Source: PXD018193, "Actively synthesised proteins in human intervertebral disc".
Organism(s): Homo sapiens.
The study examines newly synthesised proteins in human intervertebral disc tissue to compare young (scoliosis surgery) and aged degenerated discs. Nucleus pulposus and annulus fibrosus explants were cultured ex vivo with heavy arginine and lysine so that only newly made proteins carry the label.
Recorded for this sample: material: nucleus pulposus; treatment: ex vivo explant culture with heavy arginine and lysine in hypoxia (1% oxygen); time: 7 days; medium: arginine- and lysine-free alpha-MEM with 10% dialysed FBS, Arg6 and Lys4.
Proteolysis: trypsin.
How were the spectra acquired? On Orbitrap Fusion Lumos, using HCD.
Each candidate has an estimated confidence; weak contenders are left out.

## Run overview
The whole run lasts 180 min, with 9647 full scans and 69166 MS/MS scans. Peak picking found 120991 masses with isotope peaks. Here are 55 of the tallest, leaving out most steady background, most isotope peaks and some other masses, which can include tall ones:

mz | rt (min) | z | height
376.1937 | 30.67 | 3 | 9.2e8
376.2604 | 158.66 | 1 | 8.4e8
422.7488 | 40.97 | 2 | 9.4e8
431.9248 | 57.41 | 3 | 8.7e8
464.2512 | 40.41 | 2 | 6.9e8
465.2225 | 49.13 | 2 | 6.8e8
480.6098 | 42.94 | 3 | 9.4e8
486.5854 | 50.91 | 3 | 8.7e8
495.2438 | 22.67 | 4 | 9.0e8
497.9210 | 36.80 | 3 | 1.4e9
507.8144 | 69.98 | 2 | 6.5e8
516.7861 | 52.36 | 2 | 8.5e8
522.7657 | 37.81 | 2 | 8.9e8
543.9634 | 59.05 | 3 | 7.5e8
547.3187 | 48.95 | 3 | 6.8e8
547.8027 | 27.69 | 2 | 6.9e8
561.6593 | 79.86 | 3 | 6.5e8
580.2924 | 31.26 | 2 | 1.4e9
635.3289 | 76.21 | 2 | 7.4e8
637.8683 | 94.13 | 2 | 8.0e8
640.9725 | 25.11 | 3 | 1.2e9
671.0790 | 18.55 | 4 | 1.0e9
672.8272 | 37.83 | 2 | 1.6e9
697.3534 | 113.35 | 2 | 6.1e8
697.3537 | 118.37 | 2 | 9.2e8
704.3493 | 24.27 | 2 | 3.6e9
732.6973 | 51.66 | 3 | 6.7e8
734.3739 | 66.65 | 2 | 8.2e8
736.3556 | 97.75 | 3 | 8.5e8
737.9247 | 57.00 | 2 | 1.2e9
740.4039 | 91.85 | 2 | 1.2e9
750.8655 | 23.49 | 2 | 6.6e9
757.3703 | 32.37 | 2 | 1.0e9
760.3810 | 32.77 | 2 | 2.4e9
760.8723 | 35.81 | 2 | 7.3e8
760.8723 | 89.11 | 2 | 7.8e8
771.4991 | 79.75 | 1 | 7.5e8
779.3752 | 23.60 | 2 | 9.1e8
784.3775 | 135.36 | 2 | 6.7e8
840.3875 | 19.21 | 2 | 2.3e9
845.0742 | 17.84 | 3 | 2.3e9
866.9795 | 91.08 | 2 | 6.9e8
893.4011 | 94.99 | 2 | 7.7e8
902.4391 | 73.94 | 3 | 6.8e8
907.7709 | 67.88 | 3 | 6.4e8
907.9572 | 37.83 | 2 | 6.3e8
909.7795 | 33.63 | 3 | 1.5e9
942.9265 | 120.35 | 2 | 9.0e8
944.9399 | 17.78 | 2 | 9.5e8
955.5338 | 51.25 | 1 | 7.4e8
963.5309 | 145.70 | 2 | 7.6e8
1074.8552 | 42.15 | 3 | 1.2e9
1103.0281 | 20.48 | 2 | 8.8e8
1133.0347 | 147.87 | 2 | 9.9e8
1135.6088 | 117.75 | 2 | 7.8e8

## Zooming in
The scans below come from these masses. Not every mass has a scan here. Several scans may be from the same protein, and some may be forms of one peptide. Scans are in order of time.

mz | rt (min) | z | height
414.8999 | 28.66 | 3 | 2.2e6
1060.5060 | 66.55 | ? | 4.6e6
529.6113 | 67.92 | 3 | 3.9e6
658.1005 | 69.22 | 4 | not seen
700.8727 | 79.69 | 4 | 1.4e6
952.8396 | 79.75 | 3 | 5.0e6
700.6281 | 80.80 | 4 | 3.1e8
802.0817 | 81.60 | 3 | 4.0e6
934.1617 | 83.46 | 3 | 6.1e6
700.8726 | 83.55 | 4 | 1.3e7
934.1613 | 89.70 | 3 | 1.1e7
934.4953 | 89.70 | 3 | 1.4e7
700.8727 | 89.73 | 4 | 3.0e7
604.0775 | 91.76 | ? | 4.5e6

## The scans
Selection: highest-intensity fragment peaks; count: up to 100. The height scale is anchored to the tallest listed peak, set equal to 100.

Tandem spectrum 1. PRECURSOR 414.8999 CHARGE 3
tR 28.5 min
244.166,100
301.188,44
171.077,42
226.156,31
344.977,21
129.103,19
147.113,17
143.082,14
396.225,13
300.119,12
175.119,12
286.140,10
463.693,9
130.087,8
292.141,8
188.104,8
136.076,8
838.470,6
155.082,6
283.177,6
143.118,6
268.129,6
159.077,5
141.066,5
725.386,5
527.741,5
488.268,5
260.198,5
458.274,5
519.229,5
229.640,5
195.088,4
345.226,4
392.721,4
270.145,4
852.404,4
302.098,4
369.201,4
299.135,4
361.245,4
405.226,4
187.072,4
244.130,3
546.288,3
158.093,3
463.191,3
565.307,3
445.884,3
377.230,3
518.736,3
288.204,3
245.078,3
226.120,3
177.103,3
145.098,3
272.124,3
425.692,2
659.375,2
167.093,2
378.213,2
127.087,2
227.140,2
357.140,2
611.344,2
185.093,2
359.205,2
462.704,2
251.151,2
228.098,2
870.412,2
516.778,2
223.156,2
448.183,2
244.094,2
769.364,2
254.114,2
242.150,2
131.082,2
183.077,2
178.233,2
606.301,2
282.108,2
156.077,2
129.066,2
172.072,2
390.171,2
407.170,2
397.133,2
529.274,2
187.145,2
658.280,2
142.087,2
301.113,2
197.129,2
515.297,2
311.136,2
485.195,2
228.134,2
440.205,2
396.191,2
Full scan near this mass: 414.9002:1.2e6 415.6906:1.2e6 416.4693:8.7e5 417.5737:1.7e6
Best candidate: IPGHLNSYTIK
Estimated probability: 90%
Source protein: Fibronectin (FN1, P02751)
Annotation:
- y1 +K, 147.113
- y2 +I, 260.198
- y3 +T, 361.245
- y5 +SY, 611.344
- y6 +N, 725.386
- y7 +L, 838.470
- y8++ +H, 488.268
- y9++ +G, 516.778
- y10++ +P, 565.307
- b4, 405.226
- y1-H2O, 129.103
- y1-NH3, 130.087
- a4, 377.230
- immonium Y, 136.076

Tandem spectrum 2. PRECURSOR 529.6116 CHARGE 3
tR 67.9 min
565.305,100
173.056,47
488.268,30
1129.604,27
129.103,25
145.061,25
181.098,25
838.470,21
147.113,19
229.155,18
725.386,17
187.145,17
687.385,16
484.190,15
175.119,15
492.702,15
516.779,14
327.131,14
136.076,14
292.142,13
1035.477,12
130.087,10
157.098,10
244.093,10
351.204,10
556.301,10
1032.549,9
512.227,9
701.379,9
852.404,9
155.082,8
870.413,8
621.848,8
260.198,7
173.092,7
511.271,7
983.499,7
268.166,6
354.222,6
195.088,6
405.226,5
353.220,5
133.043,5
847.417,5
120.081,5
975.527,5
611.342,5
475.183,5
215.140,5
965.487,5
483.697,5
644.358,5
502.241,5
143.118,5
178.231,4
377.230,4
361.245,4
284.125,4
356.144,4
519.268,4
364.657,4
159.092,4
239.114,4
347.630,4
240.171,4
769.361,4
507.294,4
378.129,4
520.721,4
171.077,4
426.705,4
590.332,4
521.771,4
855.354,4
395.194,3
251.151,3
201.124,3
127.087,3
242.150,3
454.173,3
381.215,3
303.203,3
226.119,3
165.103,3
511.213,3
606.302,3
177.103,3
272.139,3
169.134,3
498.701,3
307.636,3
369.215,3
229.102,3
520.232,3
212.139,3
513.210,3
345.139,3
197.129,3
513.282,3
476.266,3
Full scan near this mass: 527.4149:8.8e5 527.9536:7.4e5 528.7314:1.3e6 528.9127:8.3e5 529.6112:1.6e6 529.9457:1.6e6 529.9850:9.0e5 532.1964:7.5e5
Against scan 1, this peptide measures about 344.14 Da heavier. Recurring here: scan 1's y2, y3, y5, y6, y7, y8++, y9++ and y10++.
Best candidate: (+43.01)-EATIPGHLNSYTIK
Estimated probability: 90%
Source protein: Fibronectin (FN1, P02751)
Annotation:
- y1 +K, 147.113
- y2 +I, 260.198
- y3 +T, 361.245
- y5 +SY, 611.342
- y6 +N, 725.386
- y7 +L, 838.470
- y8 +H, 975.527
- y8++, 488.268
- y9 +G, 1032.549
- y9++, 516.779
- y10 +P, 1129.604
- y10++, 565.305
- y11++ +I, 621.848
- b1 +(+43.01)-E, 173.056
- b2 +A, 244.093
- b3 +T, 345.139
- y1-H2O, 129.103
- y1-NH3, 130.087
- y10-H2O++, 556.301
- b3-H2O, 327.131
- a1, 145.061
- int PG-CO, 127.087
- int PG, 155.082
- int AT, 173.092
- int TI-CO, 187.145
- int GH, 195.088
- int TI-H2O, 197.129
- int TI, 215.140
- int HL, 251.151
- int IPG, 268.166
- int PGH, 292.142
- int TIPG, 369.215
- int IPGH, 405.226
- int PGHLN, 519.268
- int PGHLNS, 606.302
- immonium Y, 136.076

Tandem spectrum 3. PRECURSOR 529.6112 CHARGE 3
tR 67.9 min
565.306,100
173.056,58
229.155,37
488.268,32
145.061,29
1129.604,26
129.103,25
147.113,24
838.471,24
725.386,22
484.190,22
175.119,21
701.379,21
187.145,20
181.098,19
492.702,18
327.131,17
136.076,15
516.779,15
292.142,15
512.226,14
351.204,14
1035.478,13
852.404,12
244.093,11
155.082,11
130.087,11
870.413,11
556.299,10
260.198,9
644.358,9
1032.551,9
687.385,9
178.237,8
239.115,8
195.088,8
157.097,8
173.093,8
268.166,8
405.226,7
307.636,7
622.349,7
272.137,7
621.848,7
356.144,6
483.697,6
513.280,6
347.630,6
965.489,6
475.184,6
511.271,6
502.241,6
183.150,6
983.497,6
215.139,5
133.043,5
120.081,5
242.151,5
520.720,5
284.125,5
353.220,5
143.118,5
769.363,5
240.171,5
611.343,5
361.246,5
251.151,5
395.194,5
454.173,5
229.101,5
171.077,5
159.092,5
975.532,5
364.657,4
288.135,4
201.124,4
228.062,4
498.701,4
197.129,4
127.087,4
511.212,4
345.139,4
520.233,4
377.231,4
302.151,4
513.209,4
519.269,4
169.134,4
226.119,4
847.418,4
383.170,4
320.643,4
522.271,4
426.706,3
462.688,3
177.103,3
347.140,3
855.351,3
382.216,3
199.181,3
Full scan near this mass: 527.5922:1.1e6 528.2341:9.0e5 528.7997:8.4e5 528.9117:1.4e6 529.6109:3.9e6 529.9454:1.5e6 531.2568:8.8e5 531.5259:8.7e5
The same precursor as scan 2 and at about the same time. Recurring here: that scan's y7, y8, y8++, y9, y9++, y10, y10++ and y11++.
Best candidate: (+43.01)-EATIPGHLNSYTIK
Estimated probability: 90%
Source protein: Fibronectin (FN1, P02751)
Annotation:
- y1 +K, 147.113
- y2 +I, 260.198
- y3 +T, 361.246
- y5 +SY, 611.343
- y6 +N, 725.386
- y7 +L, 838.471
- y8 +H, 975.532
- y8++, 488.268
- y9 +G, 1032.551
- y9++, 516.779
- y10 +P, 1129.604
- y10++, 565.306
- y11++ +I, 621.848
- b1 +(+43.01)-E, 173.056
- b2 +A, 244.093
- b3 +T, 345.139
- y1-H2O, 129.103
- y1-NH3, 130.087
- y10-H2O++, 556.299
- b3-H2O, 327.131
- a1, 145.061
- int PG-CO, 127.087
- int PG, 155.082
- int AT, 173.093
- int TI-CO, 187.145
- int GH, 195.088
- int TI-H2O, 197.129
- int TI, 215.139
- int HL, 251.151
- int IPG, 268.166
- int PGH, 292.142
- int IPGH, 405.226
- int PGHLN, 519.269
- immonium Y, 136.076
- y11++ M+1, 622.349

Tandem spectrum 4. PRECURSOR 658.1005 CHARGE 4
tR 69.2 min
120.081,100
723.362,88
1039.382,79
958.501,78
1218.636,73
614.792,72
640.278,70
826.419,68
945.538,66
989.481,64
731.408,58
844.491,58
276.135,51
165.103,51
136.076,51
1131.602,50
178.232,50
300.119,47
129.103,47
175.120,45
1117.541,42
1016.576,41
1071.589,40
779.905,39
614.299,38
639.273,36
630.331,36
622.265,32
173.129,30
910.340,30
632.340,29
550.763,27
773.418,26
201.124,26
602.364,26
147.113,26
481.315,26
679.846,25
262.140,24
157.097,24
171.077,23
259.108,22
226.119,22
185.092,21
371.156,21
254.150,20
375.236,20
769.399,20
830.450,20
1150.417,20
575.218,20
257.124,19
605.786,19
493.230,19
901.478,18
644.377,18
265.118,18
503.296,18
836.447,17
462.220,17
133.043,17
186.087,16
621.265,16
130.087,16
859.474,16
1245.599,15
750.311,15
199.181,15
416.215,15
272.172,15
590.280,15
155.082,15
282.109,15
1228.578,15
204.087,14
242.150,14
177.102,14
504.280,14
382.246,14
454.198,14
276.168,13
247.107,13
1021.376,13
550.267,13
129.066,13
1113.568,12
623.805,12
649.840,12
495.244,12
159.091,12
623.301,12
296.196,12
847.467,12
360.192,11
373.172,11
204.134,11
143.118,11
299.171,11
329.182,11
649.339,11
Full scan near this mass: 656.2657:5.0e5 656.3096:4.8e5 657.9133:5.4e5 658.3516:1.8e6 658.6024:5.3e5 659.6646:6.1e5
Best candidate: KPGVVYEGQLISIQQYGHQEVTR
Estimated probability: 99%
Source protein: Fibronectin (FN1, P02751)
Annotation:
- y1 +R, 175.120
- y2 +T, 276.168
- y3 +V, 375.236
- y4 +E, 504.280
- y5 +Q, 632.340
- y6 +H, 769.399
- y7 +G, 826.419
- y8 +Y, 989.481
- y8++, 495.244
- y9 +Q, 1117.541
- y10 +Q, 1245.599
- y10++, 623.301
- y11++ +I, 679.846
- y12++ +S, 723.362
- y13++ +I, 779.905
- y14++ +L, 836.447
- b4, 382.246
- b5 +V, 481.315
- b6 +Y, 644.377
- b7 +E, 773.418
- b8 +G, 830.450
- b9 +Q, 958.501
- b10 +L, 1071.589
- y9-H2O++, 550.267
- y9-NH3++, 550.763
- y10-NH3, 1228.578
- y10-H2O++, 614.299
- y10-NH3++, 614.792
- int PGV, 254.150
- int GQL, 299.171
- int SIQ, 329.182
- immonium Y, 136.076
- y10++ M+1, 623.805

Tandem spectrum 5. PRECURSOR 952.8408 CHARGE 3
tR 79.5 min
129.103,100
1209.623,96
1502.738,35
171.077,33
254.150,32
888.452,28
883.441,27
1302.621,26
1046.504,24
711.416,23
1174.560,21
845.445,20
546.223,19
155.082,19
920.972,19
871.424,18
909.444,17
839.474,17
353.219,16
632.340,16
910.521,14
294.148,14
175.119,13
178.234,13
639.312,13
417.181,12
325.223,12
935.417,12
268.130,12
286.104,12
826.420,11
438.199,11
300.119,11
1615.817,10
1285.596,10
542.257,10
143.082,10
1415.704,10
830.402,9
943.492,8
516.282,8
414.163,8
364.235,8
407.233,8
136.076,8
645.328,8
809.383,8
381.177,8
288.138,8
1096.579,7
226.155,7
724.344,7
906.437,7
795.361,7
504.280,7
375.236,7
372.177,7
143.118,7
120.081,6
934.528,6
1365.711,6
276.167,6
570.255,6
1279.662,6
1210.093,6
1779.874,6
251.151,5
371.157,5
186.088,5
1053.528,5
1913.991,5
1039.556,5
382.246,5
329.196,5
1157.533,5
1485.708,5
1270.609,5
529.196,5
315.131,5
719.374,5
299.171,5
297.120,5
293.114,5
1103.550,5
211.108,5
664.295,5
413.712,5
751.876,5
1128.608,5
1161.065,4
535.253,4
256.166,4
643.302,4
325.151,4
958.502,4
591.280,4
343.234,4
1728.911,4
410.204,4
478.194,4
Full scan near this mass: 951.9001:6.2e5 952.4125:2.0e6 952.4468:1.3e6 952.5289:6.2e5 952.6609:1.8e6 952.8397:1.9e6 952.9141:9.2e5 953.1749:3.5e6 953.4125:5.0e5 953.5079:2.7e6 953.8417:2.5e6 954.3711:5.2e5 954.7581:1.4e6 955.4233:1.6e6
Compared with scan 4, this peptide measures about 227.13 Da heavier. Recurring here: scan 4's y1, y2, y3, y4 and y5.
Best candidate: GLKPGVVYEGQLISIQQYGH(+57.02)QEVTR
Estimated probability: 90%
Source protein: Fibronectin (FN1, P02751)
Annotation:
- y1 +R, 175.119
- y2 +T, 276.167
- y3 +V, 375.236
- y4 +E, 504.280
- y5 +Q, 632.340
- y6 +H(+57.02), 826.420
- y6++, 413.712
- y7 +G, 883.441
- y8 +Y, 1046.504
- y9 +Q, 1174.560
- y10 +Q, 1302.621
- y11 +I, 1415.704
- y12 +S, 1502.738
- y12++, 751.876
- y13 +I, 1615.817
- y14 +L, 1728.911
- y16 +GQ, 1913.991
- y18++ +YE, 1103.550
- y22++, 1279.662
- b11, 1128.608
- y9-NH3, 1157.533
- y10-NH3, 1285.596
- y10-NH3++, 643.302
- y12-NH3, 1485.708
- a2, 143.118
- int PGV, 254.150
- int GVV, 256.166
- int EGQ-H2O, 297.120
- int GQL, 299.171
- int EGQ, 315.131
- int PGVV, 353.219
- int KPGV, 382.246
- int YEGQ, 478.194
- int PGVVY, 516.282
- int PGVVYE, 645.328
- immonium Y, 136.076

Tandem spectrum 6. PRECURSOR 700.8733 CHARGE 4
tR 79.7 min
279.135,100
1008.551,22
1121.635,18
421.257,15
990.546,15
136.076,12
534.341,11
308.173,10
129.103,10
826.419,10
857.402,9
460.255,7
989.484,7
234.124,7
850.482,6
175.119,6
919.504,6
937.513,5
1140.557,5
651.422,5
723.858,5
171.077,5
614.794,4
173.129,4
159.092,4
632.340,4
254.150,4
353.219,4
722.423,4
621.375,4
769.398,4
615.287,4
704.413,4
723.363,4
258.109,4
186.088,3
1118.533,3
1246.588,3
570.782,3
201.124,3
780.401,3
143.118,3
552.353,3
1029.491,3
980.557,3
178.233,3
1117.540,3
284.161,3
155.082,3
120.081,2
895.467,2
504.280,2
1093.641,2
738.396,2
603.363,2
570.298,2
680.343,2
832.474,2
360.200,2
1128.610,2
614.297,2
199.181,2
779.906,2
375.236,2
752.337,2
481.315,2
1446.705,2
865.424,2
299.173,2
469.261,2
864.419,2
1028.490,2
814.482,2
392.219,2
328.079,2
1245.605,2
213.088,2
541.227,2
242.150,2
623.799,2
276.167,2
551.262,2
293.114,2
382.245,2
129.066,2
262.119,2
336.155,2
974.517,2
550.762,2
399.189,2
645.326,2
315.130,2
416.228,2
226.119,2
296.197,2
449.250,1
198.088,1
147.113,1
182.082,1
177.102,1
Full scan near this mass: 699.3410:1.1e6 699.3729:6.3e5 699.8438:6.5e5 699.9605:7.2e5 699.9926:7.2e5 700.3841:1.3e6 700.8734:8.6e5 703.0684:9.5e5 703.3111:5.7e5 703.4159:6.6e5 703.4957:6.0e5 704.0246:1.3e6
Relative to scan 5, this peptide measures about 56.04 Da lighter. Shared peaks include that scan's b11, y1, y2, y3, y4 and y5. Shifted by that mass, divided by the ion's charge: scan 5's y10 to 1246.588, y12 to 1446.705, y12++ to 723.858.
Best candidate: GLKPGVVYEGQLISIQ(+0.98)QYGHQEVTR
Estimated probability: 55%
Runners-up: GLKPGVVYEGQLISIQQ(+0.98)YGHQEVTR (45%)
The peaks do not settle the modification site.
Source protein: Fibronectin (FN1, P02751)
Annotation under the best match:
- y1 +R, 175.119
- y2 +T, 276.167
- y3 +V, 375.236
- y4 +E, 504.280
- y5 +Q, 632.340
- y6 +H, 769.398
- y7 +G, 826.419
- y8 +Y, 989.484
- y9 +Q, 1117.540
- y10 +Q(+0.98), 1246.588
- y10++, 623.799
- y11++ +I, 680.343
- y12 +S, 1446.705
- y12++, 723.858
- y13++ +I, 780.401
- b6, 552.353
- b7 +V, 651.422
- b8 +Y, 814.482
- b11 +EGQ, 1128.610
- y9-NH3++, 550.762
- y10-H2O++, 614.794
- y10-NH3++, 615.287
- b6-H2O, 534.341
- a2, 143.118
- int PGV, 254.150
- int GQL, 299.173
- int EGQ, 315.130
- int PGVV, 353.219
- int KPGV, 382.245
- int PGVVYE, 645.326
- immonium Y, 136.076
- y9-NH3++ M+1, 551.262

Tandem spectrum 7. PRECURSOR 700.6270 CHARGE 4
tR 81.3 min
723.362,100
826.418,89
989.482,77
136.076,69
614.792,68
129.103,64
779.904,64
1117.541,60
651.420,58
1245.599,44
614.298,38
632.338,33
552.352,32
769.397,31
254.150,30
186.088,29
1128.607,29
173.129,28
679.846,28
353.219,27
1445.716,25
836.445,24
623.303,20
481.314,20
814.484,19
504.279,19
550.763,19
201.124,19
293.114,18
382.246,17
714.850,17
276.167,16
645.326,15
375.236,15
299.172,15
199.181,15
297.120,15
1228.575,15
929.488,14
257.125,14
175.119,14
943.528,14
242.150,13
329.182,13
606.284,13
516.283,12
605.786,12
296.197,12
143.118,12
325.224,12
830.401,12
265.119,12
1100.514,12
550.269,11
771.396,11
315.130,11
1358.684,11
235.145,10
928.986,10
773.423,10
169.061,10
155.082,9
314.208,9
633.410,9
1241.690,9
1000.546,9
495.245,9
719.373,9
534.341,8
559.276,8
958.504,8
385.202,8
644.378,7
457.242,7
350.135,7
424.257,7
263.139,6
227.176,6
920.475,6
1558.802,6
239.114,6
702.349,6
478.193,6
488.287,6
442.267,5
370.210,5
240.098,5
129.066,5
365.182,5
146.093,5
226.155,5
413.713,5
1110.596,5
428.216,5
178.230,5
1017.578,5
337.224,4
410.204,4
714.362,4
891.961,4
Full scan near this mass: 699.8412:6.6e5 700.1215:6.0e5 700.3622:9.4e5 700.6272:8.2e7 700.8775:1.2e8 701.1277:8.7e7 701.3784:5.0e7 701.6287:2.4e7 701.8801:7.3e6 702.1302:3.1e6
Against scan 5, this peptide measures about 57.02 Da lighter. The peaks in common include scan 5's b11, y1, y2, y3, y4 and y5. Moved by the same mass, divided by the ion's charge: scan 5's y6 to 769.397, y6++ to 385.202, y7 to 826.418, y8 to 989.482, y9 to 1117.541.
Best candidate: GLKPGVVYEGQLISIQQYGHQEVTR
Estimated probability: 99%
Source protein: Fibronectin (FN1, P02751)
Annotation:
- y1 +R, 175.119
- y2 +T, 276.167
- y3 +V, 375.236
- y4 +E, 504.279
- y5 +Q, 632.338
- y6 +H, 769.397
- y6++, 385.202
- y7 +G, 826.418
- y7++, 413.713
- y8 +Y, 989.482
- y8++, 495.245
- y9 +Q, 1117.541
- y9++, 559.276
- y10 +Q, 1245.599
- y10++, 623.303
- y11 +I, 1358.684
- y11++, 679.846
- y12 +S, 1445.716
- y12++, 723.362
- y13 +I, 1558.802
- y13++, 779.904
- y14++ +L, 836.445
- y16++ +GQ, 928.986
- b6, 552.352
- b7 +V, 651.420
- b8 +Y, 814.484
- b9 +E, 943.528
- b10 +G, 1000.546
- b11 +Q, 1128.607
- b12 +L, 1241.690
- y9-NH3, 1100.514
- y9-H2O++, 550.269
- y9-NH3++, 550.763
- y10-NH3, 1228.575
- y10-H2O++, 614.298
- y10-NH3++, 614.792
- y12-H2O++, 714.362
- y12-NH3++, 714.850
- y13-NH3++, 771.396
- y15-NH3++, 891.961
- y16-NH3++, 920.475
- b6-H2O, 534.341
- b7-H2O, 633.410
- b11-H2O, 1110.596
- a2, 143.118
- int PG, 155.082
- int IS-CO, 173.129
- int GQ, 186.088
- int LI-CO, 199.181
- int IS, 201.124
- int KP, 226.155
- int LI, 227.176
- int VY-CO, 235.145
- int QL, 242.150
- int PGV, 254.150
- int QQ, 257.125
- int VY, 263.139
- int YE-CO, 265.119
- int YE, 293.114
- int LIS-H2O, 296.197
- int EGQ-H2O, 297.120
- int GQL, 299.172
- int LIS, 314.208
- int EGQ, 315.130
- int SIQ, 329.182
- int YEG, 350.135
- int PGVV, 353.219
- int IQQ, 370.210
- int KPGV, 382.246
- int EGQL, 428.216
- int QLIS, 442.267
- int SIQQ, 457.242
- int YEGQ, 478.193
- int PGVVY, 516.283
- int PGVVYE, 645.326
- immonium Y, 136.076
- y16++ M+1, 929.488

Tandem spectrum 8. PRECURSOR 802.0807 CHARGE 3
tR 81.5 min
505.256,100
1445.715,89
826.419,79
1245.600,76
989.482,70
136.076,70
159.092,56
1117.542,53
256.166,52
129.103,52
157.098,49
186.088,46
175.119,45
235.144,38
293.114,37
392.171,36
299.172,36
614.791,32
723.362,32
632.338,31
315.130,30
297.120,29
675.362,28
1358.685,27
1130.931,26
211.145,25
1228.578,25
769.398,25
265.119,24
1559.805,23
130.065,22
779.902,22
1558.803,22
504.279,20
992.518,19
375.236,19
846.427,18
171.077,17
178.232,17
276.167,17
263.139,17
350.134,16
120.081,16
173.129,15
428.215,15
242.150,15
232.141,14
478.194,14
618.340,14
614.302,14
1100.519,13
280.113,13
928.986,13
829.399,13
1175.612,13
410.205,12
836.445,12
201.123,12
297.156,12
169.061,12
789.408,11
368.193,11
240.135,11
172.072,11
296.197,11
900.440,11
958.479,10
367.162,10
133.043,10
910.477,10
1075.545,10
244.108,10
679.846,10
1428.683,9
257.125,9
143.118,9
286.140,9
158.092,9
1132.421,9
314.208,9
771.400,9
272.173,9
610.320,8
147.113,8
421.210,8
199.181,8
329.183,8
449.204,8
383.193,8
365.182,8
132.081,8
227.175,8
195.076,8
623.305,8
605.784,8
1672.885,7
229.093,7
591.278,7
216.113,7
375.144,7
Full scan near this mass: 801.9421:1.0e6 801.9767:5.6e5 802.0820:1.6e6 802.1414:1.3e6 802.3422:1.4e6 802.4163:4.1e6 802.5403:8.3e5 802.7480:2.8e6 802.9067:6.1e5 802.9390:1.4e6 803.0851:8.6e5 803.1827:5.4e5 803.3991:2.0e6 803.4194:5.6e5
Against scan 4, this peptide measures about 225.15 Da lighter. The peaks in common include scan 4's y8, y9, y10, y10++, y11++, y12++, y13++ and y14++. Moved by the same mass: scan 4's b4 to 157.098 (b2 here), b5 to 256.166 (b3 here).
Best candidate: GVVYEGQLISIQQYGHQEVTR
Estimated probability: 99%
Source protein: Fibronectin (FN1, P02751)
Annotation:
- y1 +R, 175.119
- y2 +T, 276.167
- y3 +V, 375.236
- y4 +E, 504.279
- y5 +Q, 632.338
- y6 +H, 769.398
- y7 +G, 826.419
- y8 +Y, 989.482
- y9 +Q, 1117.542
- y10 +Q, 1245.600
- y10++, 623.305
- y11 +I, 1358.685
- y11++, 679.846
- y12 +S, 1445.715
- y12++, 723.362
- y13 +I, 1558.803
- y13++, 779.902
- y14++ +L, 836.445
- y16++ +GQ, 928.986
- b2 +GV, 157.098
- b3 +V, 256.166
- y1-NH3, 158.092
- y9-NH3, 1100.519
- y10-NH3, 1228.578
- y10-H2O++, 614.302
- y10-NH3++, 614.791
- y12-NH3, 1428.683
- a2, 129.103
- int IS-CO, 173.129
- int GQ, 186.088
- int LI-CO, 199.181
- int IS, 201.123
- int LI, 227.175
- int VY-CO, 235.144
- int QL, 242.150
- int QQ, 257.125
- int VY, 263.139
- int YE-CO, 265.119
- int YE, 293.114
- int LIS-H2O, 296.197
- int EGQ-H2O, 297.120
- int GQL, 299.172
- int LIS, 314.208
- int EGQ, 315.130
- int SIQ, 329.183
- int YEG, 350.134
- int EGQL, 428.215
- int VYEG, 449.204
- int YEGQ, 478.194
- immonium Y, 136.076
- y13 M+1, 1559.805

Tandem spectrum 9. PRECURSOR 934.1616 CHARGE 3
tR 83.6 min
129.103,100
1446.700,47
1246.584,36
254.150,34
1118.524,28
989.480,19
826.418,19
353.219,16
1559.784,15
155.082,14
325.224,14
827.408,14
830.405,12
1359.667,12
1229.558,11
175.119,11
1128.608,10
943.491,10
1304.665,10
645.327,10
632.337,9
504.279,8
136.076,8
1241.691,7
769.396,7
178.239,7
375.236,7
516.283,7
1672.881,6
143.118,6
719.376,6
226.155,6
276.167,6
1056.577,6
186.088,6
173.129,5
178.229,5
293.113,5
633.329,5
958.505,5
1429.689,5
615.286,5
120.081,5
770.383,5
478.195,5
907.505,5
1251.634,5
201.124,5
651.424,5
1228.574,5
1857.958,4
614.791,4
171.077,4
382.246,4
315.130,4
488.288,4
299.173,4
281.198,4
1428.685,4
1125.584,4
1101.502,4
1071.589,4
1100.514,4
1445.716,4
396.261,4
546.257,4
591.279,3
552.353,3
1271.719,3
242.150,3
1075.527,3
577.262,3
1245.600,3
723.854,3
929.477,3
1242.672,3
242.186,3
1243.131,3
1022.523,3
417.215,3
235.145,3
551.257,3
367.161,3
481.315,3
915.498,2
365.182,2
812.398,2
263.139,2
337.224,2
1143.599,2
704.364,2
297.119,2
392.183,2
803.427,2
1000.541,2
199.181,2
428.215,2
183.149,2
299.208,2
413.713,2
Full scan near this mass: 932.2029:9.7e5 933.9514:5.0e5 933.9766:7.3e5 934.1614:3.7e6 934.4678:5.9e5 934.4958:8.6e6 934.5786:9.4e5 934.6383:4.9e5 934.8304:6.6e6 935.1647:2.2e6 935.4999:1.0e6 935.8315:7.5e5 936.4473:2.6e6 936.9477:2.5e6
Compared with scan 7, this peptide measures about 0.98 Da heavier. The peaks in common include that scan's y2, y3, y4, y5, y6, y7, y7++ and y8. Moved by the same mass, divided by the ion's charge: scan 7's y9 to 1118.524, y10 to 1246.584, y11 to 1359.667, y12 to 1446.700, y12++ to 723.854.
Best candidate: GLKPGVVYEGQLISIQQ(+0.98)YGHQEVTR
Estimated probability: 99%
Source protein: Fibronectin (FN1, P02751)
Annotation:
- y1 +R, 175.119
- y2 +T, 276.167
- y3 +V, 375.236
- y4 +E, 504.279
- y5 +Q, 632.337
- y6 +H, 769.396
- y7 +G, 826.418
- y7++, 413.713
- y8 +Y, 989.480
- y9 +Q(+0.98), 1118.524
- y10 +Q, 1246.584
- y11 +I, 1359.667
- y12 +S, 1446.700
- y12++, 723.854
- y13 +I, 1559.784
- y14 +L, 1672.881
- y16 +GQ, 1857.958
- y16++, 929.477
- y18++ +YE, 1075.527
- y22++, 1251.634
- b3 +GLK, 299.208
- b4 +P, 396.261
- b6 +GV, 552.353
- b7 +V, 651.424
- b10 +YEG, 1000.541
- b11 +Q, 1128.608
- b12 +L, 1241.691
- y9-H2O, 1100.514
- y9-NH3, 1101.502
- y9-NH3++, 551.257
- y10-H2O, 1228.574
- y10-NH3, 1229.558
- y10-H2O++, 614.791
- y10-NH3++, 615.286
- y12-H2O, 1428.685
- y22-NH3++, 1243.131
- b3-H2O, 281.198
- b24-H2O++, 1304.665
- a2, 143.118
- int PG, 155.082
- int IS-CO, 173.129
- int GQ, 186.088
- int IS, 201.124
- int KP, 226.155
- int VY-CO, 235.145
- int QL, 242.150
- int LK, 242.186
- int PGV, 254.150
- int VY, 263.139
- int YE, 293.113
- int EGQ-H2O, 297.119
- int GQL, 299.173
- int EGQ, 315.130
- int PGVV, 353.219
- int KPGV, 382.246
- int VYE, 392.183
- int EGQL, 428.215
- int YEGQ, 478.195
- int PGVVY, 516.283
- int PGVVYE, 645.327
- immonium Y, 136.076
- y12-H2O M+1, 1429.689

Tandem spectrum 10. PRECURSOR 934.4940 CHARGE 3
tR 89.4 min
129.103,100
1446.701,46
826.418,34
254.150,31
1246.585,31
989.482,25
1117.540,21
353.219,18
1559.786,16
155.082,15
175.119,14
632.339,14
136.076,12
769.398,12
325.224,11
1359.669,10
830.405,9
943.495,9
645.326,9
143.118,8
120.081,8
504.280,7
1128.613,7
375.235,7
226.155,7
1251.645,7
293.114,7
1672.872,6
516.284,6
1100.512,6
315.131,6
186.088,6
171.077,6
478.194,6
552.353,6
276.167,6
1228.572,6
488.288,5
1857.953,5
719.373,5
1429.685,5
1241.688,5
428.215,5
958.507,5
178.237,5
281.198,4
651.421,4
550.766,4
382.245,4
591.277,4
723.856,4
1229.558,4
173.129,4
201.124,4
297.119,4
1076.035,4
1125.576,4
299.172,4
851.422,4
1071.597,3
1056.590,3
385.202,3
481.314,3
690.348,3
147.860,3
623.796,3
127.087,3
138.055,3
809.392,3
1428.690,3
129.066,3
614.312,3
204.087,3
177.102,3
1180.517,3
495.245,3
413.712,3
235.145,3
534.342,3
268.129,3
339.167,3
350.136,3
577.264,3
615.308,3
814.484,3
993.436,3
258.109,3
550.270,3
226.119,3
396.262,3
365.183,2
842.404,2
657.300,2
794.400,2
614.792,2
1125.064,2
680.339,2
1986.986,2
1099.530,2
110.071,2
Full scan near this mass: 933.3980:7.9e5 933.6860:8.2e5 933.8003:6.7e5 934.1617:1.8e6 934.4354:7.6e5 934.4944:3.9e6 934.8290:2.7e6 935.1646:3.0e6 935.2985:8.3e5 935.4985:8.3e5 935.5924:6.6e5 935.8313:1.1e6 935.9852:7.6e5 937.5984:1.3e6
Best candidate: GLKPGVVYEGQLISIQ(+0.98)QYGHQEVTR at M+1
Estimated probability: 90%
Source protein: Fibronectin (FN1, P02751)
Annotation:
- y1 +R, 175.119
- y2 +T, 276.167
- y3 +V, 375.235
- y4 +E, 504.280
- y5 +Q, 632.339
- y6 +H, 769.398
- y6++, 385.202
- y7 +G, 826.418
- y7++, 413.712
- y8 +Y, 989.482
- y8++, 495.245
- y9 +Q, 1117.540
- y10 +Q(+0.98), 1246.585
- y10++, 623.796
- y11 +I, 1359.669
- y11++, 680.339
- y12 +S, 1446.701
- y12++, 723.856
- y13 +I, 1559.786
- y14 +L, 1672.872
- y16 +GQ, 1857.953
- y17 +E, 1986.986
- y19++ +VY, 1125.064
- y22++ +PGV, 1251.645
- b4, 396.262
- b6 +GV, 552.353
- b7 +V, 651.421
- b8 +Y, 814.484
- b11 +EGQ, 1128.613
- b12 +L, 1241.688
- y5-NH3, 615.308
- y7-NH3, 809.392
- y9-H2O, 1099.530
- y9-NH3, 1100.512
- y9-H2O++, 550.270
- y9-NH3++, 550.766
- y10-H2O, 1228.572
- y10-NH3, 1229.558
- y10-H2O++, 614.792
- y12-H2O, 1428.690
- y12-NH3, 1429.685
- b3-H2O, 281.198
- b6-H2O, 534.342
- a2, 143.118
- int PG-CO, 127.087
- int PG, 155.082
- int IS-CO, 173.129
- int GQ, 186.088
- int IS, 201.124
- int KP, 226.155
- int PGV, 254.150
- int Q(+0.98)Q, 258.109
- int YE, 293.114
- int EGQ-H2O, 297.119
- int GQL, 299.172
- int EGQ, 315.131
- int YEG, 350.136
- int PGVV, 353.219
- int KPGV, 382.245
- int EGQL, 428.215
- int YEGQ, 478.194
- int PGVVY, 516.284
- int PGVVYE, 645.326
- immonium H, 110.071
- immonium Y, 136.076

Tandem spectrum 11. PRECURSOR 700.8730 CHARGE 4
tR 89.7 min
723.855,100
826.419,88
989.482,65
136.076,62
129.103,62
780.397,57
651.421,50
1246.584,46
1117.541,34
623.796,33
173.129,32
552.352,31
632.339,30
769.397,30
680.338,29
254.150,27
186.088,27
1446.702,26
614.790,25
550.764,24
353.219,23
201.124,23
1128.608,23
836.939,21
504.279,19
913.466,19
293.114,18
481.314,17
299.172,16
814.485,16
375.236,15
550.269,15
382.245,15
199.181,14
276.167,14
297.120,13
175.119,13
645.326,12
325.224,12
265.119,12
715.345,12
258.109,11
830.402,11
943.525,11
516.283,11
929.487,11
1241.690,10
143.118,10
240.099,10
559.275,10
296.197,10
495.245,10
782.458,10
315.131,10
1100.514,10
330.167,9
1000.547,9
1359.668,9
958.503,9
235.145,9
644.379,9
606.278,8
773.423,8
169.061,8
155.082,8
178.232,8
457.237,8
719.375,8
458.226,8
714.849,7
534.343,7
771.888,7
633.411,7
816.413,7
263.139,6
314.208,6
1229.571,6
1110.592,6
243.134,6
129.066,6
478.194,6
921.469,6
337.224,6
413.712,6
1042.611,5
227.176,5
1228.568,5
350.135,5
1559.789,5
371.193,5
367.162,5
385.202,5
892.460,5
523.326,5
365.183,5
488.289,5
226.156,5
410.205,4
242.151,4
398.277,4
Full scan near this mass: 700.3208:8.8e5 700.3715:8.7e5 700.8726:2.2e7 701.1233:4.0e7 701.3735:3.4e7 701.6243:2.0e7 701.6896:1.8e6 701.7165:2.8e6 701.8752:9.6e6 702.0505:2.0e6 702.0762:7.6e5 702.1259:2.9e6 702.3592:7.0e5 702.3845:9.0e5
Same neutral mass as scan 9, in a different charge state, but 6 min later. A modification may sit on another residue here, which would move the fragments between the two sites. The peaks in common include scan 9's y7++, y8, y10, y11, y12, y12++, y13 and y16++.
Best candidate: GLKPGVVYEGQLISIQ(+0.98)QYGHQEVTR
Estimated probability: 99%
Source protein: Fibronectin (FN1, P02751)
Annotation:
- y1 +R, 175.119
- y2 +T, 276.167
- y3 +V, 375.236
- y4 +E, 504.279
- y5 +Q, 632.339
- y6 +H, 769.397
- y6++, 385.202
- y7 +G, 826.419
- y7++, 413.712
- y8 +Y, 989.482
- y8++, 495.245
- y9 +Q, 1117.541
- y9++, 559.275
- y10 +Q(+0.98), 1246.584
- y10++, 623.796
- y11 +I, 1359.668
- y11++, 680.338
- y12 +S, 1446.702
- y12++, 723.855
- y13 +I, 1559.789
- y13++, 780.397
- y14++ +L, 836.939
- y16++ +GQ, 929.487
- b6, 552.352
- b7 +V, 651.421
- b8 +Y, 814.485
- b9 +E, 943.525
- b10 +G, 1000.547
- b11 +Q, 1128.608
- b12 +L, 1241.690
- y9-NH3, 1100.514
- y9-H2O++, 550.269
- y9-NH3++, 550.764
- y10-H2O, 1228.568
- y10-H2O++, 614.790
- y12-H2O++, 714.849
- y12-NH3++, 715.345
- y13-NH3++, 771.888
- y15-NH3++, 892.460
- b6-H2O, 534.343
- b7-H2O, 633.411
- b11-H2O, 1110.592
- a2, 143.118
- int PG, 155.082
- int IS-CO, 173.129
- int GQ, 186.088
- int LI-CO, 199.181
- int IS, 201.124
- int KP, 226.156
- int LI, 227.176
- int VY-CO, 235.145
- int QL, 242.151
- int IQ(+0.98), 243.134
- int PGV, 254.150
- int Q(+0.98)Q, 258.109
- int VY, 263.139
- int YE-CO, 265.119
- int YE, 293.114
- int LIS-H2O, 296.197
- int EGQ-H2O, 297.120
- int GQL, 299.172
- int LIS, 314.208
- int EGQ, 315.131
- int SIQ(+0.98), 330.167
- int YEG, 350.135
- int PGVV, 353.219
- int IQ(+0.98)Q, 371.193
- int KPGV, 382.245
- int SIQ(+0.98)Q, 458.226
- int YEGQ, 478.194
- int PGVVY, 516.283
- int PGVVYE, 645.326
- immonium Y, 136.076
- y10-H2O M+1, 1229.571

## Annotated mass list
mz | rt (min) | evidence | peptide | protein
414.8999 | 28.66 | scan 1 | IPGHLNSYTIK | FN1
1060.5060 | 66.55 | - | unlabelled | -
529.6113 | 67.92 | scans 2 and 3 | (+43.01)-EATIPGHLNSYTIK | FN1
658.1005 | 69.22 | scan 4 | KPGVVYEGQLISIQQYGHQEVTR | FN1
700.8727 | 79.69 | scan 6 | GLKPGVVYEGQLISIQ(+0.98)QYGHQEVTR (site uncertain) | FN1
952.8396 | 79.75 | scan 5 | GLKPGVVYEGQLISIQQYGH(+57.02)QEVTR | FN1
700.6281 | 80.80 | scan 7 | GLKPGVVYEGQLISIQQYGHQEVTR | FN1
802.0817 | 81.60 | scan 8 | GVVYEGQLISIQQYGHQEVTR | FN1
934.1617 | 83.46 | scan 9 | GLKPGVVYEGQLISIQQ(+0.98)YGHQEVTR | FN1
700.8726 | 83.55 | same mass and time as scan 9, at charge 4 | GLKPGVVYEGQLISIQQ(+0.98)YGHQEVTR | FN1
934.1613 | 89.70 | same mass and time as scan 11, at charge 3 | GLKPGVVYEGQLISIQ(+0.98)QYGHQEVTR | FN1
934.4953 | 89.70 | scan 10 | GLKPGVVYEGQLISIQ(+0.98)QYGHQEVTR at M+1 | FN1
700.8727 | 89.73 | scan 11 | GLKPGVVYEGQLISIQ(+0.98)QYGHQEVTR | FN1
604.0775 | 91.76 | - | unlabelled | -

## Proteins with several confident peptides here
- Scans 1, 2, 3, 4, 5, 6, 7, 8, 9, 10 and 11: 5 peptides of Fibronectin (FN1, P02751). These scans cover residues 656-694 of its 2477 residues.